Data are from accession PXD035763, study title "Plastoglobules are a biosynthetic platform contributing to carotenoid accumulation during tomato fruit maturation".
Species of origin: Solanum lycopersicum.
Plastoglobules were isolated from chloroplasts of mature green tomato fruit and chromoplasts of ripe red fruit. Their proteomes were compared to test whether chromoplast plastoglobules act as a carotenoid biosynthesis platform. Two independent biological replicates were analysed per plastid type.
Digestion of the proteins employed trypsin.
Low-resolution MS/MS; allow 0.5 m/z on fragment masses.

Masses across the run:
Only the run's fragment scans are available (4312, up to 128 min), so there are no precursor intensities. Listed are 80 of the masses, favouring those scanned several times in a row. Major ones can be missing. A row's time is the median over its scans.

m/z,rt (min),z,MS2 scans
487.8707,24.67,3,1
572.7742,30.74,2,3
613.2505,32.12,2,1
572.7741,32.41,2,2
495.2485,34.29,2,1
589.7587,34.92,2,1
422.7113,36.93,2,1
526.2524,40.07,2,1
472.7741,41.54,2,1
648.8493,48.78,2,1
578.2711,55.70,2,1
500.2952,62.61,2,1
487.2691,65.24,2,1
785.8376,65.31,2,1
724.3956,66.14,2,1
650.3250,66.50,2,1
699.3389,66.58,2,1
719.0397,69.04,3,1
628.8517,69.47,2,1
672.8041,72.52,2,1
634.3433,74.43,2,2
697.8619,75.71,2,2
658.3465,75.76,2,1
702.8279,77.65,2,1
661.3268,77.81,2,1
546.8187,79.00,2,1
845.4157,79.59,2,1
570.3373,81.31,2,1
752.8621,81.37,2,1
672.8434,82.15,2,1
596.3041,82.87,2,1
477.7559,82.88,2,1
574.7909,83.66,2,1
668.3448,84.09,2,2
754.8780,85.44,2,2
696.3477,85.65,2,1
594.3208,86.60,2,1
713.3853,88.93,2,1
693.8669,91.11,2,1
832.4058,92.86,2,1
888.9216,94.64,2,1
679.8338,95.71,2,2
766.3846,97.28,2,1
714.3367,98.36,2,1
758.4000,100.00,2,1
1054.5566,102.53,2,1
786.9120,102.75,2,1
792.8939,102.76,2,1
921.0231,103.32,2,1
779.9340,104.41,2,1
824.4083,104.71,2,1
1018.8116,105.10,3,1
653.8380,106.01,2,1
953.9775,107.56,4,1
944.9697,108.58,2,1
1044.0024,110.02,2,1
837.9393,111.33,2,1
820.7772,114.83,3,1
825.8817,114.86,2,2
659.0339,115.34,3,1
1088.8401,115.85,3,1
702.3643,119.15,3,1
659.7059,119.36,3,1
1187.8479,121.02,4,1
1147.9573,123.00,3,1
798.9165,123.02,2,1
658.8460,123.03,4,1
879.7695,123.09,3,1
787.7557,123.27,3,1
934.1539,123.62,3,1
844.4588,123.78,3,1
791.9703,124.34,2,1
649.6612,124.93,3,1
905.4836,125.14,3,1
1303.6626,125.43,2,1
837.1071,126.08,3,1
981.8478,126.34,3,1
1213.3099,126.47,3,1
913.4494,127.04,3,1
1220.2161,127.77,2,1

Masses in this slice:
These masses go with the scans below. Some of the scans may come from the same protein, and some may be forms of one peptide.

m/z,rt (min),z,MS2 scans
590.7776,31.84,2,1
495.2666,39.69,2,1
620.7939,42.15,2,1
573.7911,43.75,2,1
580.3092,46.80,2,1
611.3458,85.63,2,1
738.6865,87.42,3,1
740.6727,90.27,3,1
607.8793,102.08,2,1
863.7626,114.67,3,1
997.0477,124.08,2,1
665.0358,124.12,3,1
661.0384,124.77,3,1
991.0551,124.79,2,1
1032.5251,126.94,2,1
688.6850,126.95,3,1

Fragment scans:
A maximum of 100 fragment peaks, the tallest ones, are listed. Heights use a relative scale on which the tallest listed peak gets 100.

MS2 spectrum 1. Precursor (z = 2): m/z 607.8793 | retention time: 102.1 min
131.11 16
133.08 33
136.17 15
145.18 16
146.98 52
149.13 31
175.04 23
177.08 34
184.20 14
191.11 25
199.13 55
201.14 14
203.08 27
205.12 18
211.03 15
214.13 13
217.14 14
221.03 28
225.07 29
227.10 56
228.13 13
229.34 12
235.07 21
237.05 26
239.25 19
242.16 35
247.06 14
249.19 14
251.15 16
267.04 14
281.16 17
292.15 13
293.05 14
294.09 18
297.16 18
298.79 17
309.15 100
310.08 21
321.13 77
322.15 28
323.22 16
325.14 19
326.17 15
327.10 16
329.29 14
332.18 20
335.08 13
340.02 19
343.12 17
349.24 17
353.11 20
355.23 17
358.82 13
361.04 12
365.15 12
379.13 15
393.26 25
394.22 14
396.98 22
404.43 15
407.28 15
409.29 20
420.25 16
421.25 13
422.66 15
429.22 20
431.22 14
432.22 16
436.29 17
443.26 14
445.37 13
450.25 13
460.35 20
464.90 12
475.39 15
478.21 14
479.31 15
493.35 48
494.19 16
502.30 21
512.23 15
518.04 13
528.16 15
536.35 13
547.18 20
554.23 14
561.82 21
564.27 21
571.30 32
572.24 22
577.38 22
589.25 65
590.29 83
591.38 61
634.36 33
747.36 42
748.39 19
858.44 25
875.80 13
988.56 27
Peak labels:
y1 +K	146.98
y3 +YV	409.29
y5 +PA	577.38
y6 +G	634.36
y7 +L	747.36
y9 +LQ	988.56
b2 +IL	227.10
y8-NH3	858.44
b4-H2O	450.25
b5-NH3	564.27
a2	199.13
y7 M+1	748.39
Top hit: ILLQLGPAYVK
Confidence in the match: confident, 99%
Competing matches: nothing close

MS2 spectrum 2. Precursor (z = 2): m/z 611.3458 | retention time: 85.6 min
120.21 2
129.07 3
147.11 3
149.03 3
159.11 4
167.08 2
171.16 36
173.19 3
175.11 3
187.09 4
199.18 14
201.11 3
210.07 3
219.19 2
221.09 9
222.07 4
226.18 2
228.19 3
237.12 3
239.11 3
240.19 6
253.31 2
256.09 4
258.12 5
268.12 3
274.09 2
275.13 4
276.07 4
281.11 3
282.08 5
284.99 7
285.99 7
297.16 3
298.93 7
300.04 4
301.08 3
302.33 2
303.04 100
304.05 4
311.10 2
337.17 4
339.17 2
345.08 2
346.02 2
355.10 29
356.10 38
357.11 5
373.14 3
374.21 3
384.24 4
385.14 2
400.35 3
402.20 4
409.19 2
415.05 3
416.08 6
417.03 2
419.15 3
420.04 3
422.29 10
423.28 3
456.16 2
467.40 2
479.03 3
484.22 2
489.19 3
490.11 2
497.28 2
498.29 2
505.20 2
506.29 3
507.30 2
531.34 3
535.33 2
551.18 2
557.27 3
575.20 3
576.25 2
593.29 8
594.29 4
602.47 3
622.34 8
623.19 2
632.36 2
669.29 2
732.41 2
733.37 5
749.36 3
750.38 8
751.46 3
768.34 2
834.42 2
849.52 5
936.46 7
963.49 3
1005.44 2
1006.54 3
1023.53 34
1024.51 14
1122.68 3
Peak labels:
y1 +K	147.11
y2 +Q	275.13
y3 +F	422.29
y4 +L	535.33
y5 +S	622.34
y6 +Q	750.38
y7 +V	849.52
y8 +S	936.46
y9 +S	1023.53
y10 +V	1122.68
b2 +VV	199.18
b4 +SS	373.14
y1-H2O	129.07
y6-H2O	732.41
y6-NH3	733.37
y9-NH3	1006.54
b3-H2O	268.12
b4-H2O	355.10
b7-H2O	669.29
a2	171.16
y3 M+1	423.28
y5 M+1	623.19
y6 M+1	751.46
y9 M+1	1024.51
Top hit: VVSSVQSLFQK
Confidence in the match: confident, 99%
Competing matches: nothing close

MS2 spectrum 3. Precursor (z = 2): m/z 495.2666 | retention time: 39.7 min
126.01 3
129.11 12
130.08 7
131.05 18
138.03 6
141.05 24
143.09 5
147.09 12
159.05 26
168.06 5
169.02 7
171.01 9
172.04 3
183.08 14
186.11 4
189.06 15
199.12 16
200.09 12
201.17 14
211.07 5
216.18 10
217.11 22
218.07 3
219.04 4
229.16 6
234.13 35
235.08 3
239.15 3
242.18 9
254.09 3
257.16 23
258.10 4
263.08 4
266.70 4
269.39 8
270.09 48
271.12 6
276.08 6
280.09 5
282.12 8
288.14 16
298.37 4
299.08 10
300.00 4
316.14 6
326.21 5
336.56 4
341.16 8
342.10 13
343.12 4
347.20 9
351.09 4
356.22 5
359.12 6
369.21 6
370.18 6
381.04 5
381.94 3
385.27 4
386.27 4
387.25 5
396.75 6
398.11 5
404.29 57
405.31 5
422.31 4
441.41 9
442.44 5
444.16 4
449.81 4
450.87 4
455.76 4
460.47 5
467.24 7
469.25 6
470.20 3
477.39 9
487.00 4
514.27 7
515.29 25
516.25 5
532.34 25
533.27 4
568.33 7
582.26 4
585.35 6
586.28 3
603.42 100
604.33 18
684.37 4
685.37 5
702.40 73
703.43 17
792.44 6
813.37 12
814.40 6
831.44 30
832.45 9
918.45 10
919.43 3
Peak labels:
y1 +K	147.09
y2 +S	234.13
y3 +L	347.20
y4 +G	404.29
y5 +Q	532.34
y6 +A	603.42
y7 +V	702.40
y8 +E	831.44
y9 +S	918.45
b2 +AS	159.05
b3 +E	288.14
y1-H2O	129.11
y2-H2O	216.18
y2-NH3	217.11
y5-H2O	514.27
y5-NH3	515.29
y6-H2O	585.35
y7-H2O	684.37
y7-NH3	685.37
b2-H2O	141.05
b3-H2O	270.09
b4-H2O	369.21
b6-H2O	568.33
a2	131.05
y4 M+1	405.31
y5-NH3 M+1	516.25
y5 M+1	533.27
y6 M+1	604.33
y7 M+1	703.43
y8 M+1	832.45
y9 M+1	919.43
Top hit: ASEVAQGLSK
Confidence in the match: confident, 99%
Competing matches: nothing close

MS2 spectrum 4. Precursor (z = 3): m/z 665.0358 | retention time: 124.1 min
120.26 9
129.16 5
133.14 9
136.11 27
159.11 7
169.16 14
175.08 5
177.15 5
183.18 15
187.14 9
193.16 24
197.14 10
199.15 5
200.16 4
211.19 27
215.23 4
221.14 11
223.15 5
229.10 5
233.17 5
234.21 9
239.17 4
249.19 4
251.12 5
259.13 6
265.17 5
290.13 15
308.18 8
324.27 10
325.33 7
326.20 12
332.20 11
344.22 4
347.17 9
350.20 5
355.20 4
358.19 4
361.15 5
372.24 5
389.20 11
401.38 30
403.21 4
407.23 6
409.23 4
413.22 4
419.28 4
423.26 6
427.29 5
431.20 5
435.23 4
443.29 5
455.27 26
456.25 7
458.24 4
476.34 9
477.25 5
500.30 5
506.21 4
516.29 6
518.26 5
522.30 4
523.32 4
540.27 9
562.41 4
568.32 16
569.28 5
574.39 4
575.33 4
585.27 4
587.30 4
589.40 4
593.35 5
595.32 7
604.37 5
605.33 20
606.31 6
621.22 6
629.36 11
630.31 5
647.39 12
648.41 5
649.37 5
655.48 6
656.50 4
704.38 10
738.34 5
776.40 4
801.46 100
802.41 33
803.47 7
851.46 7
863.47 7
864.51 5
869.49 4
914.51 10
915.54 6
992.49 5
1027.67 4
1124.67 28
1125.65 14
Peak labels:
y2 +SK	234.21
y3 +I	347.17
y4 +E	476.34
y5 +E	605.33
y6 +V	704.38
y7 +P	801.46
y7++	401.38
y8 +I	914.51
y9 +L	1027.67
y10 +P	1124.67
b2 +GY	221.14
b3 +S	308.18
b4 +V	407.23
b5 +V	506.21
b6 +S	593.35
b8 +YI	869.49
b10++ +PL	540.27
y1-H2O	129.16
y5-H2O	587.30
b3-H2O	290.13
b4-H2O	389.20
b6-H2O	575.33
b7-H2O	738.34
b8-H2O	851.46
a2	193.16
imm(Y)	136.11
y5 M+1	606.31
y7 M+1	802.41
y8 M+1	915.54
y10 M+1	1125.65
Top hit: GYSVVSYIPLIPVEEISK
Confidence in the match: confident, 99%
Competing matches: nothing close

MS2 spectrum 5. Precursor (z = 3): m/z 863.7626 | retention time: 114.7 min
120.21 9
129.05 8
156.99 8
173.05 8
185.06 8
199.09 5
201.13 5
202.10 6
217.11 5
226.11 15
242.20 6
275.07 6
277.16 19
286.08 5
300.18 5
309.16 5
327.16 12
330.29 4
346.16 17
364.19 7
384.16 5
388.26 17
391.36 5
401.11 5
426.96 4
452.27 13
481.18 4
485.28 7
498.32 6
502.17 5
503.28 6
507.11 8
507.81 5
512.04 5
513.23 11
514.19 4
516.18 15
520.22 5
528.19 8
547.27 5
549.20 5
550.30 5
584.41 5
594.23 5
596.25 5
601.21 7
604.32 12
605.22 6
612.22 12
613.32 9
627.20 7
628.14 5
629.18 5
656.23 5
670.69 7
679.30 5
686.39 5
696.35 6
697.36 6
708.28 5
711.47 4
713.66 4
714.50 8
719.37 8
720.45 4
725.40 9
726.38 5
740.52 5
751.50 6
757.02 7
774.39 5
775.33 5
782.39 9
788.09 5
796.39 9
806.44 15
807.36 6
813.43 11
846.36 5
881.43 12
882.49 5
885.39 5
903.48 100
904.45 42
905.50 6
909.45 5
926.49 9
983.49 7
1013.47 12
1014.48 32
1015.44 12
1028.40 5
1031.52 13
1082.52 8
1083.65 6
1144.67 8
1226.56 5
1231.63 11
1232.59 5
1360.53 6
Peak labels:
y4	388.26
y5 +D	503.28
y6 +T	604.32
y7 +D	719.37
y8 +S	806.44
y9 +P	903.48
y9++	452.27
y10 +Q	1031.52
y10++	516.18
y11 +I	1144.67
y12 +S	1231.63
b2 +SN	202.10
b5 +PQT	528.19
b8 +GEV	813.43
b9 +I	926.49
b10 +G	983.49
b11 +V	1082.52
y2-NH3	201.13
y5-H2O	485.28
y10-H2O	1013.47
y10-NH3	1014.48
b2-NH3	185.06
b7-H2O	696.35
b8-NH3	796.39
b9-NH3	909.45
imm(F)	120.21
y6 M+1	605.22
y7 M+1	720.45
y8 M+1	807.36
y9 M+1	904.45
y10-NH3 M+1	1015.44
b11 M+1	1083.65
y12 M+1	1232.59
Top hit: SNPQTGEVIGVFESIQPSDTDLGAK
Confidence in the match: confident, 99%
Competing matches: nothing close

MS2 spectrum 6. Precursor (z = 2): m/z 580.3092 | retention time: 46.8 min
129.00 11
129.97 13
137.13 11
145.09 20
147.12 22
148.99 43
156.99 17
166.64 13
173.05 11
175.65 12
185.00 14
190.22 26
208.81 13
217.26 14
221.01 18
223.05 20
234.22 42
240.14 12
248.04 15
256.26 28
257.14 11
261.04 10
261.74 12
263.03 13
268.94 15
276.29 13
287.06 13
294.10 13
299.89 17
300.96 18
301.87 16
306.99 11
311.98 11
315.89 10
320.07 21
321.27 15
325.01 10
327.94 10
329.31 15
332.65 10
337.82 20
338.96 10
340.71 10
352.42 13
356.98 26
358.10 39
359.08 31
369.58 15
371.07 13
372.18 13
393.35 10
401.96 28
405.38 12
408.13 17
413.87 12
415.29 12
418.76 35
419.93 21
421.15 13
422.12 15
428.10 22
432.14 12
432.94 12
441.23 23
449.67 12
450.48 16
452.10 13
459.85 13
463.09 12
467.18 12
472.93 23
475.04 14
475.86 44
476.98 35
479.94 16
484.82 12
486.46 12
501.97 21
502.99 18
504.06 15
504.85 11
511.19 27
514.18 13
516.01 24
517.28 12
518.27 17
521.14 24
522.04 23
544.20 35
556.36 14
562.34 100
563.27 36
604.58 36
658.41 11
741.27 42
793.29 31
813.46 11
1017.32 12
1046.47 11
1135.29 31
Peak labels:
y1 +K	147.12
y2 +S	234.22
y6	604.58
y7 +H	741.27
y9 +IY	1017.32
b3 +AAI	256.26
b5 +YH	556.36
b8 +AGE	813.46
Top hit: AAIYHAGELSK
Confidence in the match: confident, 99%
Competing matches: nothing close

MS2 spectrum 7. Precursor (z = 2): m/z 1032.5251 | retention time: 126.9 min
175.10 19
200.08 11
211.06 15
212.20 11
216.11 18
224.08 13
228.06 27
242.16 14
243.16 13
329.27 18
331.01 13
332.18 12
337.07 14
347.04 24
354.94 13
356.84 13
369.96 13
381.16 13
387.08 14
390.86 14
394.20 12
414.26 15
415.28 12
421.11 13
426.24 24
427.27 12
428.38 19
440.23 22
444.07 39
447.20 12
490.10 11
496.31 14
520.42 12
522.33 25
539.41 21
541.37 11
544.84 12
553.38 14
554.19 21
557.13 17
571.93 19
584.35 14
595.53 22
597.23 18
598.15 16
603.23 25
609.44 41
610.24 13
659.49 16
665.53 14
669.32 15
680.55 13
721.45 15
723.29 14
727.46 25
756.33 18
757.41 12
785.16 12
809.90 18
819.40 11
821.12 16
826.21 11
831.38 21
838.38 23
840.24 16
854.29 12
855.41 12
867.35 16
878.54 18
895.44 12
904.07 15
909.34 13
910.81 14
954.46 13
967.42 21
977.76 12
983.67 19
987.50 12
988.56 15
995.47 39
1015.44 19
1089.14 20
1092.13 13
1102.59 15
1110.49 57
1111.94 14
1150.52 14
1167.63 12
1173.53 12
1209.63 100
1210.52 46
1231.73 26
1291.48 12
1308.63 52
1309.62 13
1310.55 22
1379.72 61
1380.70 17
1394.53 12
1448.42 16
Peak labels:
y1 +R	175.10
y4 +SLF	522.33
y5 +S	609.44
y8 +EWA	995.47
y9 +D	1110.49
y10 +V	1209.63
y11 +V	1308.63
y12 +A	1379.72
b2 +LN	228.06
b3 +T	329.27
b4 +D	444.07
b5 +L	557.13
b7 +QA	756.33
b8 +V	855.41
b9 +V	954.46
b2-NH3	211.06
b4-H2O	426.24
b8-NH3	838.38
a2	200.08
y5 M+1	610.24
y10 M+1	1210.52
y11 M+1	1309.62
y12 M+1	1380.70
Top hit: LNTDLQAVVDEWASSLFR
Confidence in the match: confident, 99%
Competing matches: nothing close

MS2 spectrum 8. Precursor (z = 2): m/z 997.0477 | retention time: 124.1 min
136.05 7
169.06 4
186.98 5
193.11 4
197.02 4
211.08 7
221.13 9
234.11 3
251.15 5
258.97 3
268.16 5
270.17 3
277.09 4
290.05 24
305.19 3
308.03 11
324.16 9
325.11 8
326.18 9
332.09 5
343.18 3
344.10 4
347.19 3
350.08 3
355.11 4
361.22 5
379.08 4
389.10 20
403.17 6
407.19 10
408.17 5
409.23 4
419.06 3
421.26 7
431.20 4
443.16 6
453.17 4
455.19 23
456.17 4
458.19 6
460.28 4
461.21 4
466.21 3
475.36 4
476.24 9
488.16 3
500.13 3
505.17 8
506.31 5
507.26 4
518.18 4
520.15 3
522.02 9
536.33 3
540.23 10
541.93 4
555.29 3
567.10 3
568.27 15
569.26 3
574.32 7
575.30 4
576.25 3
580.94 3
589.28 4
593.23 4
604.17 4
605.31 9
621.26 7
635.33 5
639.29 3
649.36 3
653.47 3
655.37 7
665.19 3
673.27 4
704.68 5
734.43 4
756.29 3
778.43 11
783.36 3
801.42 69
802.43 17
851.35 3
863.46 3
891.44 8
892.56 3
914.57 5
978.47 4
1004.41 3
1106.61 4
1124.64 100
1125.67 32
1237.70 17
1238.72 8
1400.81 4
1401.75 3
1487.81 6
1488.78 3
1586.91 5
Same neutral mass as scan 4, in a different charge state and at about the same time. Shared peaks include scan 4's b6, y2, y3, y4, y5, y7, y8 and y10.
Peak labels:
y2 +SK	234.11
y3 +I	347.19
y4 +E	476.24
y5 +E	605.31
y7 +PV	801.42
y8 +I	914.57
y10 +PL	1124.64
y11 +I	1237.70
y12 +Y	1400.81
y13 +S	1487.81
y14 +V	1586.91
b2 +GY	221.13
b3 +S	308.03
b4 +V	407.19
b6 +VS	593.23
b7 +Y	756.29
y4-H2O	458.19
y7-H2O	783.36
y10-H2O	1106.61
b3-H2O	290.05
b4-H2O	389.10
b5-H2O	488.16
b8-H2O	851.35
a2	193.11
imm(Y)	136.05
y7 M+1	802.43
y10 M+1	1125.67
y11 M+1	1238.72
y12 M+1	1401.75
y13 M+1	1488.78
Top hit: GYSVVSYIPLIPVEEISK
Confidence in the match: confident, 99%
Competing matches: nothing close

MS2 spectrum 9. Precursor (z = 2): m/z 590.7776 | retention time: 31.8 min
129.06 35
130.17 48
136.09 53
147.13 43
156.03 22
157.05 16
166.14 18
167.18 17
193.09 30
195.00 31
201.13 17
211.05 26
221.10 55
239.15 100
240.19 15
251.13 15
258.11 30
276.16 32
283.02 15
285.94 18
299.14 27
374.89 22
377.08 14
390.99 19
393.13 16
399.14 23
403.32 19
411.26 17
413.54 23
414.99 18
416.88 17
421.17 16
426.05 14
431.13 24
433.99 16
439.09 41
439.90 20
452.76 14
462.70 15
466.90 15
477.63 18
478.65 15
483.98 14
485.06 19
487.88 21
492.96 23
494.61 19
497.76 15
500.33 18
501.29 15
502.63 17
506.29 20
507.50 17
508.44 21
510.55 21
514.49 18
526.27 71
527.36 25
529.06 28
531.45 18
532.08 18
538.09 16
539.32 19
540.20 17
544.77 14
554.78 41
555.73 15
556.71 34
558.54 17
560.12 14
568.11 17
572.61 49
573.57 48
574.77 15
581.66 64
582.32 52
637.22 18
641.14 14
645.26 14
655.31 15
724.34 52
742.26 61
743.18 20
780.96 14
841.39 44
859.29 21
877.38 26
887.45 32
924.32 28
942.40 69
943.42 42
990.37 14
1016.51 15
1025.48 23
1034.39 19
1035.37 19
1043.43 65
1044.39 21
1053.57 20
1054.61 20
Peak labels:
y1 +K	147.13
y2 +E	276.16
y3 +Y	439.09
y4 +S	526.27
y5 +D	641.14
y6 +T	742.26
y7 +V	841.39
y8 +T	942.40
y9 +T	1043.43
b2 +HT	239.15
b6	655.31
b9 +SYE	1034.39
y1-H2O	129.06
y2-H2O	258.11
y9-H2O	1025.48
b2-H2O	221.10
b6-H2O	637.22
b7-H2O	724.34
a2	211.05
parent-H2O++	581.66
imm(Y)	136.09
y4 M+1	527.36
y6 M+1	743.18
y8 M+1	943.42
y9 M+1	1044.39
Top hit: HTTVTDSYEK
Confidence in the match: confident, 99%
Competing matches: nothing close

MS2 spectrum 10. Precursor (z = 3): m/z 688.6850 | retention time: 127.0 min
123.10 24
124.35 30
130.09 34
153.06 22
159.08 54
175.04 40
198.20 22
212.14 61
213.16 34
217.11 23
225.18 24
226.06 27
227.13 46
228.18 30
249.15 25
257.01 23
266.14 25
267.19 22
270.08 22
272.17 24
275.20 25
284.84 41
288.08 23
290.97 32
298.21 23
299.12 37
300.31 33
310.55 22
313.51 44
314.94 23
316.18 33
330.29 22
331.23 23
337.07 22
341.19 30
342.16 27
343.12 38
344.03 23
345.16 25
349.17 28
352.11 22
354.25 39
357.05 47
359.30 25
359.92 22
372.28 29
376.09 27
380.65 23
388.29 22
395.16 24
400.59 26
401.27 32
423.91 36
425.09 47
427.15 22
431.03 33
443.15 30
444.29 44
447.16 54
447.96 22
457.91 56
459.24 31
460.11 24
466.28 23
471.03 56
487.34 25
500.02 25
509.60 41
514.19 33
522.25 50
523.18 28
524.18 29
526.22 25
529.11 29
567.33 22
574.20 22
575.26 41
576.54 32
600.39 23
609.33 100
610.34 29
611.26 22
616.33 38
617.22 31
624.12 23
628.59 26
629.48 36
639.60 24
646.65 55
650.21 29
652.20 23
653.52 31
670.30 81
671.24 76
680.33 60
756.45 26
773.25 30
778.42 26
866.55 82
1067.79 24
The same neutral mass as scan 7, at another charge and at about the same time. Shared peaks include that scan's b4, b7, y1, y4 and y5.
Peak labels:
y1 +R	175.04
y4 +SLF	522.25
y5 +S	609.33
y6 +A	680.33
y7 +W	866.55
b4	444.29
b7 +LQA	756.45
b4-NH3	427.15
b10-H2O++	526.22
imm(W)	159.08
y5 M+1	610.34
Top hit: LNTDLQAVVDEWASSLFR
Confidence in the match: probable, 90%
Competing matches: nothing close

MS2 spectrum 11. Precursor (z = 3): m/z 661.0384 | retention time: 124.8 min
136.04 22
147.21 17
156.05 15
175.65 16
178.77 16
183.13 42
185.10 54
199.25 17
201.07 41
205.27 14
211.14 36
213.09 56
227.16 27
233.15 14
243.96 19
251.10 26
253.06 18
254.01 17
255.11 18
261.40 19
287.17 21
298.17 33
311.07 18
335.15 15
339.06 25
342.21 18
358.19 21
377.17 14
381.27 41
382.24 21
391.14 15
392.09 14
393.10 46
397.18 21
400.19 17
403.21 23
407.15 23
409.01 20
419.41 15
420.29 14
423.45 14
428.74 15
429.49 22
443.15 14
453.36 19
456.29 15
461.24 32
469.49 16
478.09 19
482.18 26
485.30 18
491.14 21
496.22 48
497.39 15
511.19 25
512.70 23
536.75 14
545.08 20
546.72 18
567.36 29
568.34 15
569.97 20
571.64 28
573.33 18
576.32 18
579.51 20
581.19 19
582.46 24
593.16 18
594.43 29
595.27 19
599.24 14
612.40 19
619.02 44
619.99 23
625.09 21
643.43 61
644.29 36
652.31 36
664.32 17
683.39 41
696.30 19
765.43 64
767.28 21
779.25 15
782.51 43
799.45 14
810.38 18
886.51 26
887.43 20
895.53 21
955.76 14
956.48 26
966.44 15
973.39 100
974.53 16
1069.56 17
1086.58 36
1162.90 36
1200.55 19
Peak labels:
y1 +K	147.21
y3 +YA	381.27
y4 +D	496.22
y7 +NLY	886.51
y8 +S	973.39
y9 +L	1086.58
b2 +VL	213.09
b4 +AL	397.18
b5 +N	511.19
b6 +T	612.40
b7 +A	683.39
b8 +V	782.51
b9 +L	895.53
b6-H2O	594.43
b8-NH3	765.43
a2	185.10
imm(Y)	136.04
y4 M+1	497.39
y8 M+1	974.53
Top hit: VLALNTAVLLSNLYDYAK
Confidence in the match: confident, 99%
Competing matches: nothing close

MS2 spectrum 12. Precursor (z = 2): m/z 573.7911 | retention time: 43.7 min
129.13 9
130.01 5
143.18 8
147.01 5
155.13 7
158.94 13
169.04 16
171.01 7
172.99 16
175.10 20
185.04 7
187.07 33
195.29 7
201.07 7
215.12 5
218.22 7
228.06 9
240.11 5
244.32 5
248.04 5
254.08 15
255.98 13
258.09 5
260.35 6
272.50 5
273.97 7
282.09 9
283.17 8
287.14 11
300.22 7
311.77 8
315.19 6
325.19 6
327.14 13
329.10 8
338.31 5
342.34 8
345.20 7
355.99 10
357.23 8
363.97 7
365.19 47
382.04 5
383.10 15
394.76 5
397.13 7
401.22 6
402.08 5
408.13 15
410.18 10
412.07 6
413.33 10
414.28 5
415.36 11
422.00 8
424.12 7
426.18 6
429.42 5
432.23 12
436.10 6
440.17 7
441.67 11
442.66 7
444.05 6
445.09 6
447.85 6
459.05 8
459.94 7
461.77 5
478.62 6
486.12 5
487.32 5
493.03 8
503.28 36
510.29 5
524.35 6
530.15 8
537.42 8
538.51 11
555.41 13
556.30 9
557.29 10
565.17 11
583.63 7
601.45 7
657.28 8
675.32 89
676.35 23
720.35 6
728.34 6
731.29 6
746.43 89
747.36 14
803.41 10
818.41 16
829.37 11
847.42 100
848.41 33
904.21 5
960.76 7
Peak labels:
y1 +R	175.10
y3 +QE	432.23
y4 +A	503.28
y6 +TA	675.32
y7 +A	746.43
y8 +T	847.42
b2 +EG	187.07
b3 +L	300.22
b4 +T	401.22
y2-NH3	287.14
y5-NH3	557.29
y7-H2O	728.34
y8-H2O	829.37
b2-H2O	169.04
b3-H2O	282.09
b4-H2O	383.10
a2	158.94
y6 M+1	676.35
y7 M+1	747.36
y8 M+1	848.41
Top hit: EGLTATAAQER
Confidence in the match: confident, 99%
Competing matches: nothing close

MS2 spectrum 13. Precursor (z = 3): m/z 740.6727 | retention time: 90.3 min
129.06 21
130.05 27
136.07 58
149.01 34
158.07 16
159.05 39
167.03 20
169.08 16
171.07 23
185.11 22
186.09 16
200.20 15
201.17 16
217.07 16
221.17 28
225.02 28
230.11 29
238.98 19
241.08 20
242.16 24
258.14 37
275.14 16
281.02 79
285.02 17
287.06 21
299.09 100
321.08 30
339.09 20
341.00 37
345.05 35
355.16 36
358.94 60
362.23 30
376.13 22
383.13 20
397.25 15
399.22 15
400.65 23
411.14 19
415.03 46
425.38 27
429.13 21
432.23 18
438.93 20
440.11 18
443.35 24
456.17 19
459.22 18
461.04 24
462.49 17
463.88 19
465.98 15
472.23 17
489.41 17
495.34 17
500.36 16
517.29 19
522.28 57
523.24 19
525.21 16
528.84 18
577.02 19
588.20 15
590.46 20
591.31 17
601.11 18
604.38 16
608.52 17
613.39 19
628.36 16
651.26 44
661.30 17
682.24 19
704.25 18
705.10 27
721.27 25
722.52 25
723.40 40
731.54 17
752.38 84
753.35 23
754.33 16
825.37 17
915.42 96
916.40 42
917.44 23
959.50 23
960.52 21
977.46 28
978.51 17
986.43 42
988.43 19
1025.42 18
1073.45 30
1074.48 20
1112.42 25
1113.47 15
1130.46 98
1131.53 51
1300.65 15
Peak labels:
y2 +QK	275.14
y3 +S	362.23
y4 +C[Carbamidomethyl]	522.28
y5 +E	651.26
y6 +T	752.38
y7 +Y	915.42
y8 +A	986.43
y9 +S	1073.45
y10 +G	1130.46
y12 +GL	1300.65
b2 +WA	258.14
b3 +S	345.05
b5 +TA	517.29
b7 +FG	721.27
b11	977.46
b11++	489.41
b11-H2O	959.50
a2	230.11
imm(Y)	136.07
imm(W)	159.05
y4 M+1	523.24
y6 M+1	753.35
y7 M+1	916.40
b11 M+1	978.51
y9 M+1	1074.48
y10 M+1	1131.53
Top hit: WASTAFGAGAGLGSAYTEC[Carbamidomethyl]SQK
Confidence in the match: confident, 99%
Competing matches: nothing close

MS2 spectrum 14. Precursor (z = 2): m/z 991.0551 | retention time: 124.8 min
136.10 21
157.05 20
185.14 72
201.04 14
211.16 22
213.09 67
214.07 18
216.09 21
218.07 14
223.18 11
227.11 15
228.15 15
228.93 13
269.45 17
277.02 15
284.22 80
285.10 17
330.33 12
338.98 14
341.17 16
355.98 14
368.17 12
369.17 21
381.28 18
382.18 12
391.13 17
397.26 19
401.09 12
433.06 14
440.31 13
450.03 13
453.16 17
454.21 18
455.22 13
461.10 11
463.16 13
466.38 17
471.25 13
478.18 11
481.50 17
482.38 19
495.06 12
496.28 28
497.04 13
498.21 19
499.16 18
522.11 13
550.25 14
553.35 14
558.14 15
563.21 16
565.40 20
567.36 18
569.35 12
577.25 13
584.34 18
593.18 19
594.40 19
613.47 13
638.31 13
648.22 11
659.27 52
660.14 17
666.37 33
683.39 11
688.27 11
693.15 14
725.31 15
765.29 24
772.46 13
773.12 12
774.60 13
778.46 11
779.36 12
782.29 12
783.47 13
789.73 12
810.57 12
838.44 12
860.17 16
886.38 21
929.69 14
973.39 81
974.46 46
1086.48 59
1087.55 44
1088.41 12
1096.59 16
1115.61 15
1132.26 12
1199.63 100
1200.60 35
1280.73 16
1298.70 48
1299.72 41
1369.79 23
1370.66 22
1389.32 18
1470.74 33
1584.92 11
The same neutral mass as scan 11, at another charge and at about the same time. Recurring here: scan 11's b2, b4, b7, y3, y4, y7, y8 and y9.
Peak labels:
y2 +AK	218.07
y3 +Y	381.28
y4 +D	496.28
y5 +Y	659.27
y6 +L	772.46
y7 +N	886.38
y8 +S	973.39
y9 +L	1086.48
y10 +L	1199.63
y11 +V	1298.70
y12 +A	1369.79
y13 +T	1470.74
y14 +N	1584.92
b2 +VL	213.09
b3 +A	284.22
b4 +L	397.26
b7 +NTA	683.39
y2-NH3	201.04
y4-H2O	478.18
b7-NH3	666.37
a2	185.14
a4	369.17
a6	584.34
imm(Y)	136.10
y5 M+1	660.14
y8 M+1	974.46
y9 M+1	1087.55
y10 M+1	1200.60
y11 M+1	1299.72
y12 M+1	1370.66
Top hit: VLALNTAVLLSNLYDYAK
Confidence in the match: confident, 99%
Competing matches: nothing close

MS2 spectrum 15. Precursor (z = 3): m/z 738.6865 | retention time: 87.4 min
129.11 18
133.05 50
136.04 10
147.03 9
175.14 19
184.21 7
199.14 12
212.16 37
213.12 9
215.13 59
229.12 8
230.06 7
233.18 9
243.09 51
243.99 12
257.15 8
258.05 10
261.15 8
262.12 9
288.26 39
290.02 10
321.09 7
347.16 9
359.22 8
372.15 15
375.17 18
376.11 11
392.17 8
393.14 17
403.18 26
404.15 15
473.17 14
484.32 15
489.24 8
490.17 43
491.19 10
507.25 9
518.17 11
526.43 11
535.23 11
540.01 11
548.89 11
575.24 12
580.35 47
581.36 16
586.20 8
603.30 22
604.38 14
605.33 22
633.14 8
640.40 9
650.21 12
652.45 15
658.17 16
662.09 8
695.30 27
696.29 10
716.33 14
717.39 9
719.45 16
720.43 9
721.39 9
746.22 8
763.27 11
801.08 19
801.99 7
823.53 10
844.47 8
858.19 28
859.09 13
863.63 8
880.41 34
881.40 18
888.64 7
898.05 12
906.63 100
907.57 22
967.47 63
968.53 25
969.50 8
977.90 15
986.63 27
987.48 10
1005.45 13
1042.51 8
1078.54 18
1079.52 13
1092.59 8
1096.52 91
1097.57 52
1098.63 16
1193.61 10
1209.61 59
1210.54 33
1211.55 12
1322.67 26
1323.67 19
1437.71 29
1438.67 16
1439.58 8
Peak labels:
y1 +R	175.14
y2 +I	288.26
y4 +YE	580.35
y5 +D	695.30
y6 +K	823.53
y7 +G	880.41
y8 +S	967.47
y8++	484.32
y9 +E	1096.52
y9++	548.89
y10 +I	1209.61
y10++	605.33
y11 +L	1322.67
y11++	662.09
y12 +D	1437.71
y12++	719.45
y13++ +Y	801.08
y14++ +N	858.19
y15++ +P	906.63
y16++ +C[Carbamidomethyl]	986.63
b2 +IE	243.09
b3 +C[Carbamidomethyl]	403.18
b8	1005.45
y9-H2O	1078.54
a2	215.13
a3	375.17
a5	586.20
imm(Y)	136.04
y4 M+1	581.36
y7 M+1	881.40
y8 M+1	968.53
y9-H2O M+1	1079.52
y9 M+1	1097.57
y10 M+1	1210.54
y11 M+1	1323.67
y12 M+1	1438.67
Top hit: IEC[Carbamidomethyl]PNYDLIESGKDYEIR
Confidence in the match: confident, 99%
Competing matches: nothing close

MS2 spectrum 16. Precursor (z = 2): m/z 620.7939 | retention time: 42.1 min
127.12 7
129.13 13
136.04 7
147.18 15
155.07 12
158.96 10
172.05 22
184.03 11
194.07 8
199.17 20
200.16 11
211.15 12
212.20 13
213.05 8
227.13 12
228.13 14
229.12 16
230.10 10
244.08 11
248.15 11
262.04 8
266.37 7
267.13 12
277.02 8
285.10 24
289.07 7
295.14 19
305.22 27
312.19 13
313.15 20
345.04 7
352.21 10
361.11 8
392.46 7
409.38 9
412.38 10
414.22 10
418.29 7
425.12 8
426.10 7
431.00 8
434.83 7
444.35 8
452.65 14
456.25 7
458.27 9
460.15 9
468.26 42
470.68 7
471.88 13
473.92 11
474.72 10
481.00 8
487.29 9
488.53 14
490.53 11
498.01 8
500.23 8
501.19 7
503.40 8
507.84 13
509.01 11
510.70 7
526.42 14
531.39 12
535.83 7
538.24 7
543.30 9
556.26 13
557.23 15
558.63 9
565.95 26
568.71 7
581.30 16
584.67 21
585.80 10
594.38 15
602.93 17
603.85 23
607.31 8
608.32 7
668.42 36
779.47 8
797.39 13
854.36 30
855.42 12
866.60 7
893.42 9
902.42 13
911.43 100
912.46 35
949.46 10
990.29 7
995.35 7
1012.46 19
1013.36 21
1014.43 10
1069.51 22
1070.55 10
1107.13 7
Peak labels:
y1 +K	147.18
y2 +T	248.15
y3 +G	305.22
y4 +Y	468.26
y5 +I	581.30
y6 +S	668.42
y7 +E	797.39
y8 +G	854.36
y9 +G	911.43
y9++	456.25
y10 +T	1012.46
y11 +G	1069.51
b2 +GN	172.05
b3 +G	229.12
y1-H2O	129.13
y7-H2O	779.47
y9-H2O	893.42
b2-NH3	155.07
b3-H2O	211.15
b4-H2O	312.19
b4-NH3	313.15
imm(Y)	136.04
y8 M+1	855.42
y9 M+1	912.46
y11 M+1	1070.55
Top hit: GNGTGGESIYGTK
Confidence in the match: confident, 99%
Competing matches: nothing close

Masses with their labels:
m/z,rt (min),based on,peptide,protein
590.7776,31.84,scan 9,HTTVTDSYEK,peptidylprolyl isomerase (A0A3Q7GCN2)
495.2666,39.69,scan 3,ASEVAQGLSK,REF/SRPP-like protein (A0A3Q7GG77)
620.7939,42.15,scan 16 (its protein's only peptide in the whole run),GNGTGGESIYGTK,Peptidyl-prolyl cis-trans isomerase (A0A3Q7IQ99) (rests on one peptide)
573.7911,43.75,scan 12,EGLTATAAQER,LHA1
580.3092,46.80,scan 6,AAIYHAGELSK,REF/SRPP-like protein (A0A3Q7GG77)
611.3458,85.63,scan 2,VVSSVQSLFQK,REF/SRPP-like protein (A0A3Q7GG77)
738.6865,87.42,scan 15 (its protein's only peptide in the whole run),IEC[Carbamidomethyl]PNYDLIESGKDYEIR,Heme-binding protein 2 (A0A3Q7HG98) (rests on one peptide)
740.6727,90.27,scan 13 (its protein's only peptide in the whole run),WASTAFGAGAGLGSAYTEC[Carbamidomethyl]SQK,MICOS complex subunit MIC10 (A0A3Q7IVD4) (rests on one peptide)
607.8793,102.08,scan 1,ILLQLGPAYVK,Protein kinase domain-containing protein (A0A3Q7G7Y7)
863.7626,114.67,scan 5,SNPQTGEVIGVFESIQPSDTDLGAK,a variant or close relative of PSBO
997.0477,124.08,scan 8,GYSVVSYIPLIPVEEISK,REF/SRPP-like protein (A0A3Q7GG77)
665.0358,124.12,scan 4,GYSVVSYIPLIPVEEISK,REF/SRPP-like protein (A0A3Q7GG77)
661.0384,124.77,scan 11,VLALNTAVLLSNLYDYAK,REF/SRPP-like protein (A0A3Q7GG77)
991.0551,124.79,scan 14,VLALNTAVLLSNLYDYAK,REF/SRPP-like protein (A0A3Q7GG77)
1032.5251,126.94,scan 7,LNTDLQAVVDEWASSLFR,Protein kinase domain-containing protein (A0A3Q7G7Y7)
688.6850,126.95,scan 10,LNTDLQAVVDEWASSLFR,Protein kinase domain-containing protein (A0A3Q7G7Y7)

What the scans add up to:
- Scans 1, 7 and 10: 2 peptides of Protein kinase domain-containing protein (A0A3Q7G7Y7). These scans cover residues 130-140 and 252-269 of its 445 residues.
- Scans 2, 3, 4, 6, 8, 11 and 14: 5 peptides of REF/SRPP-like protein (LOC101268572, A0A3Q7GG77). These scans cover residues 23-40, 101-121, 130-140 and 189-206 of its 230 residues.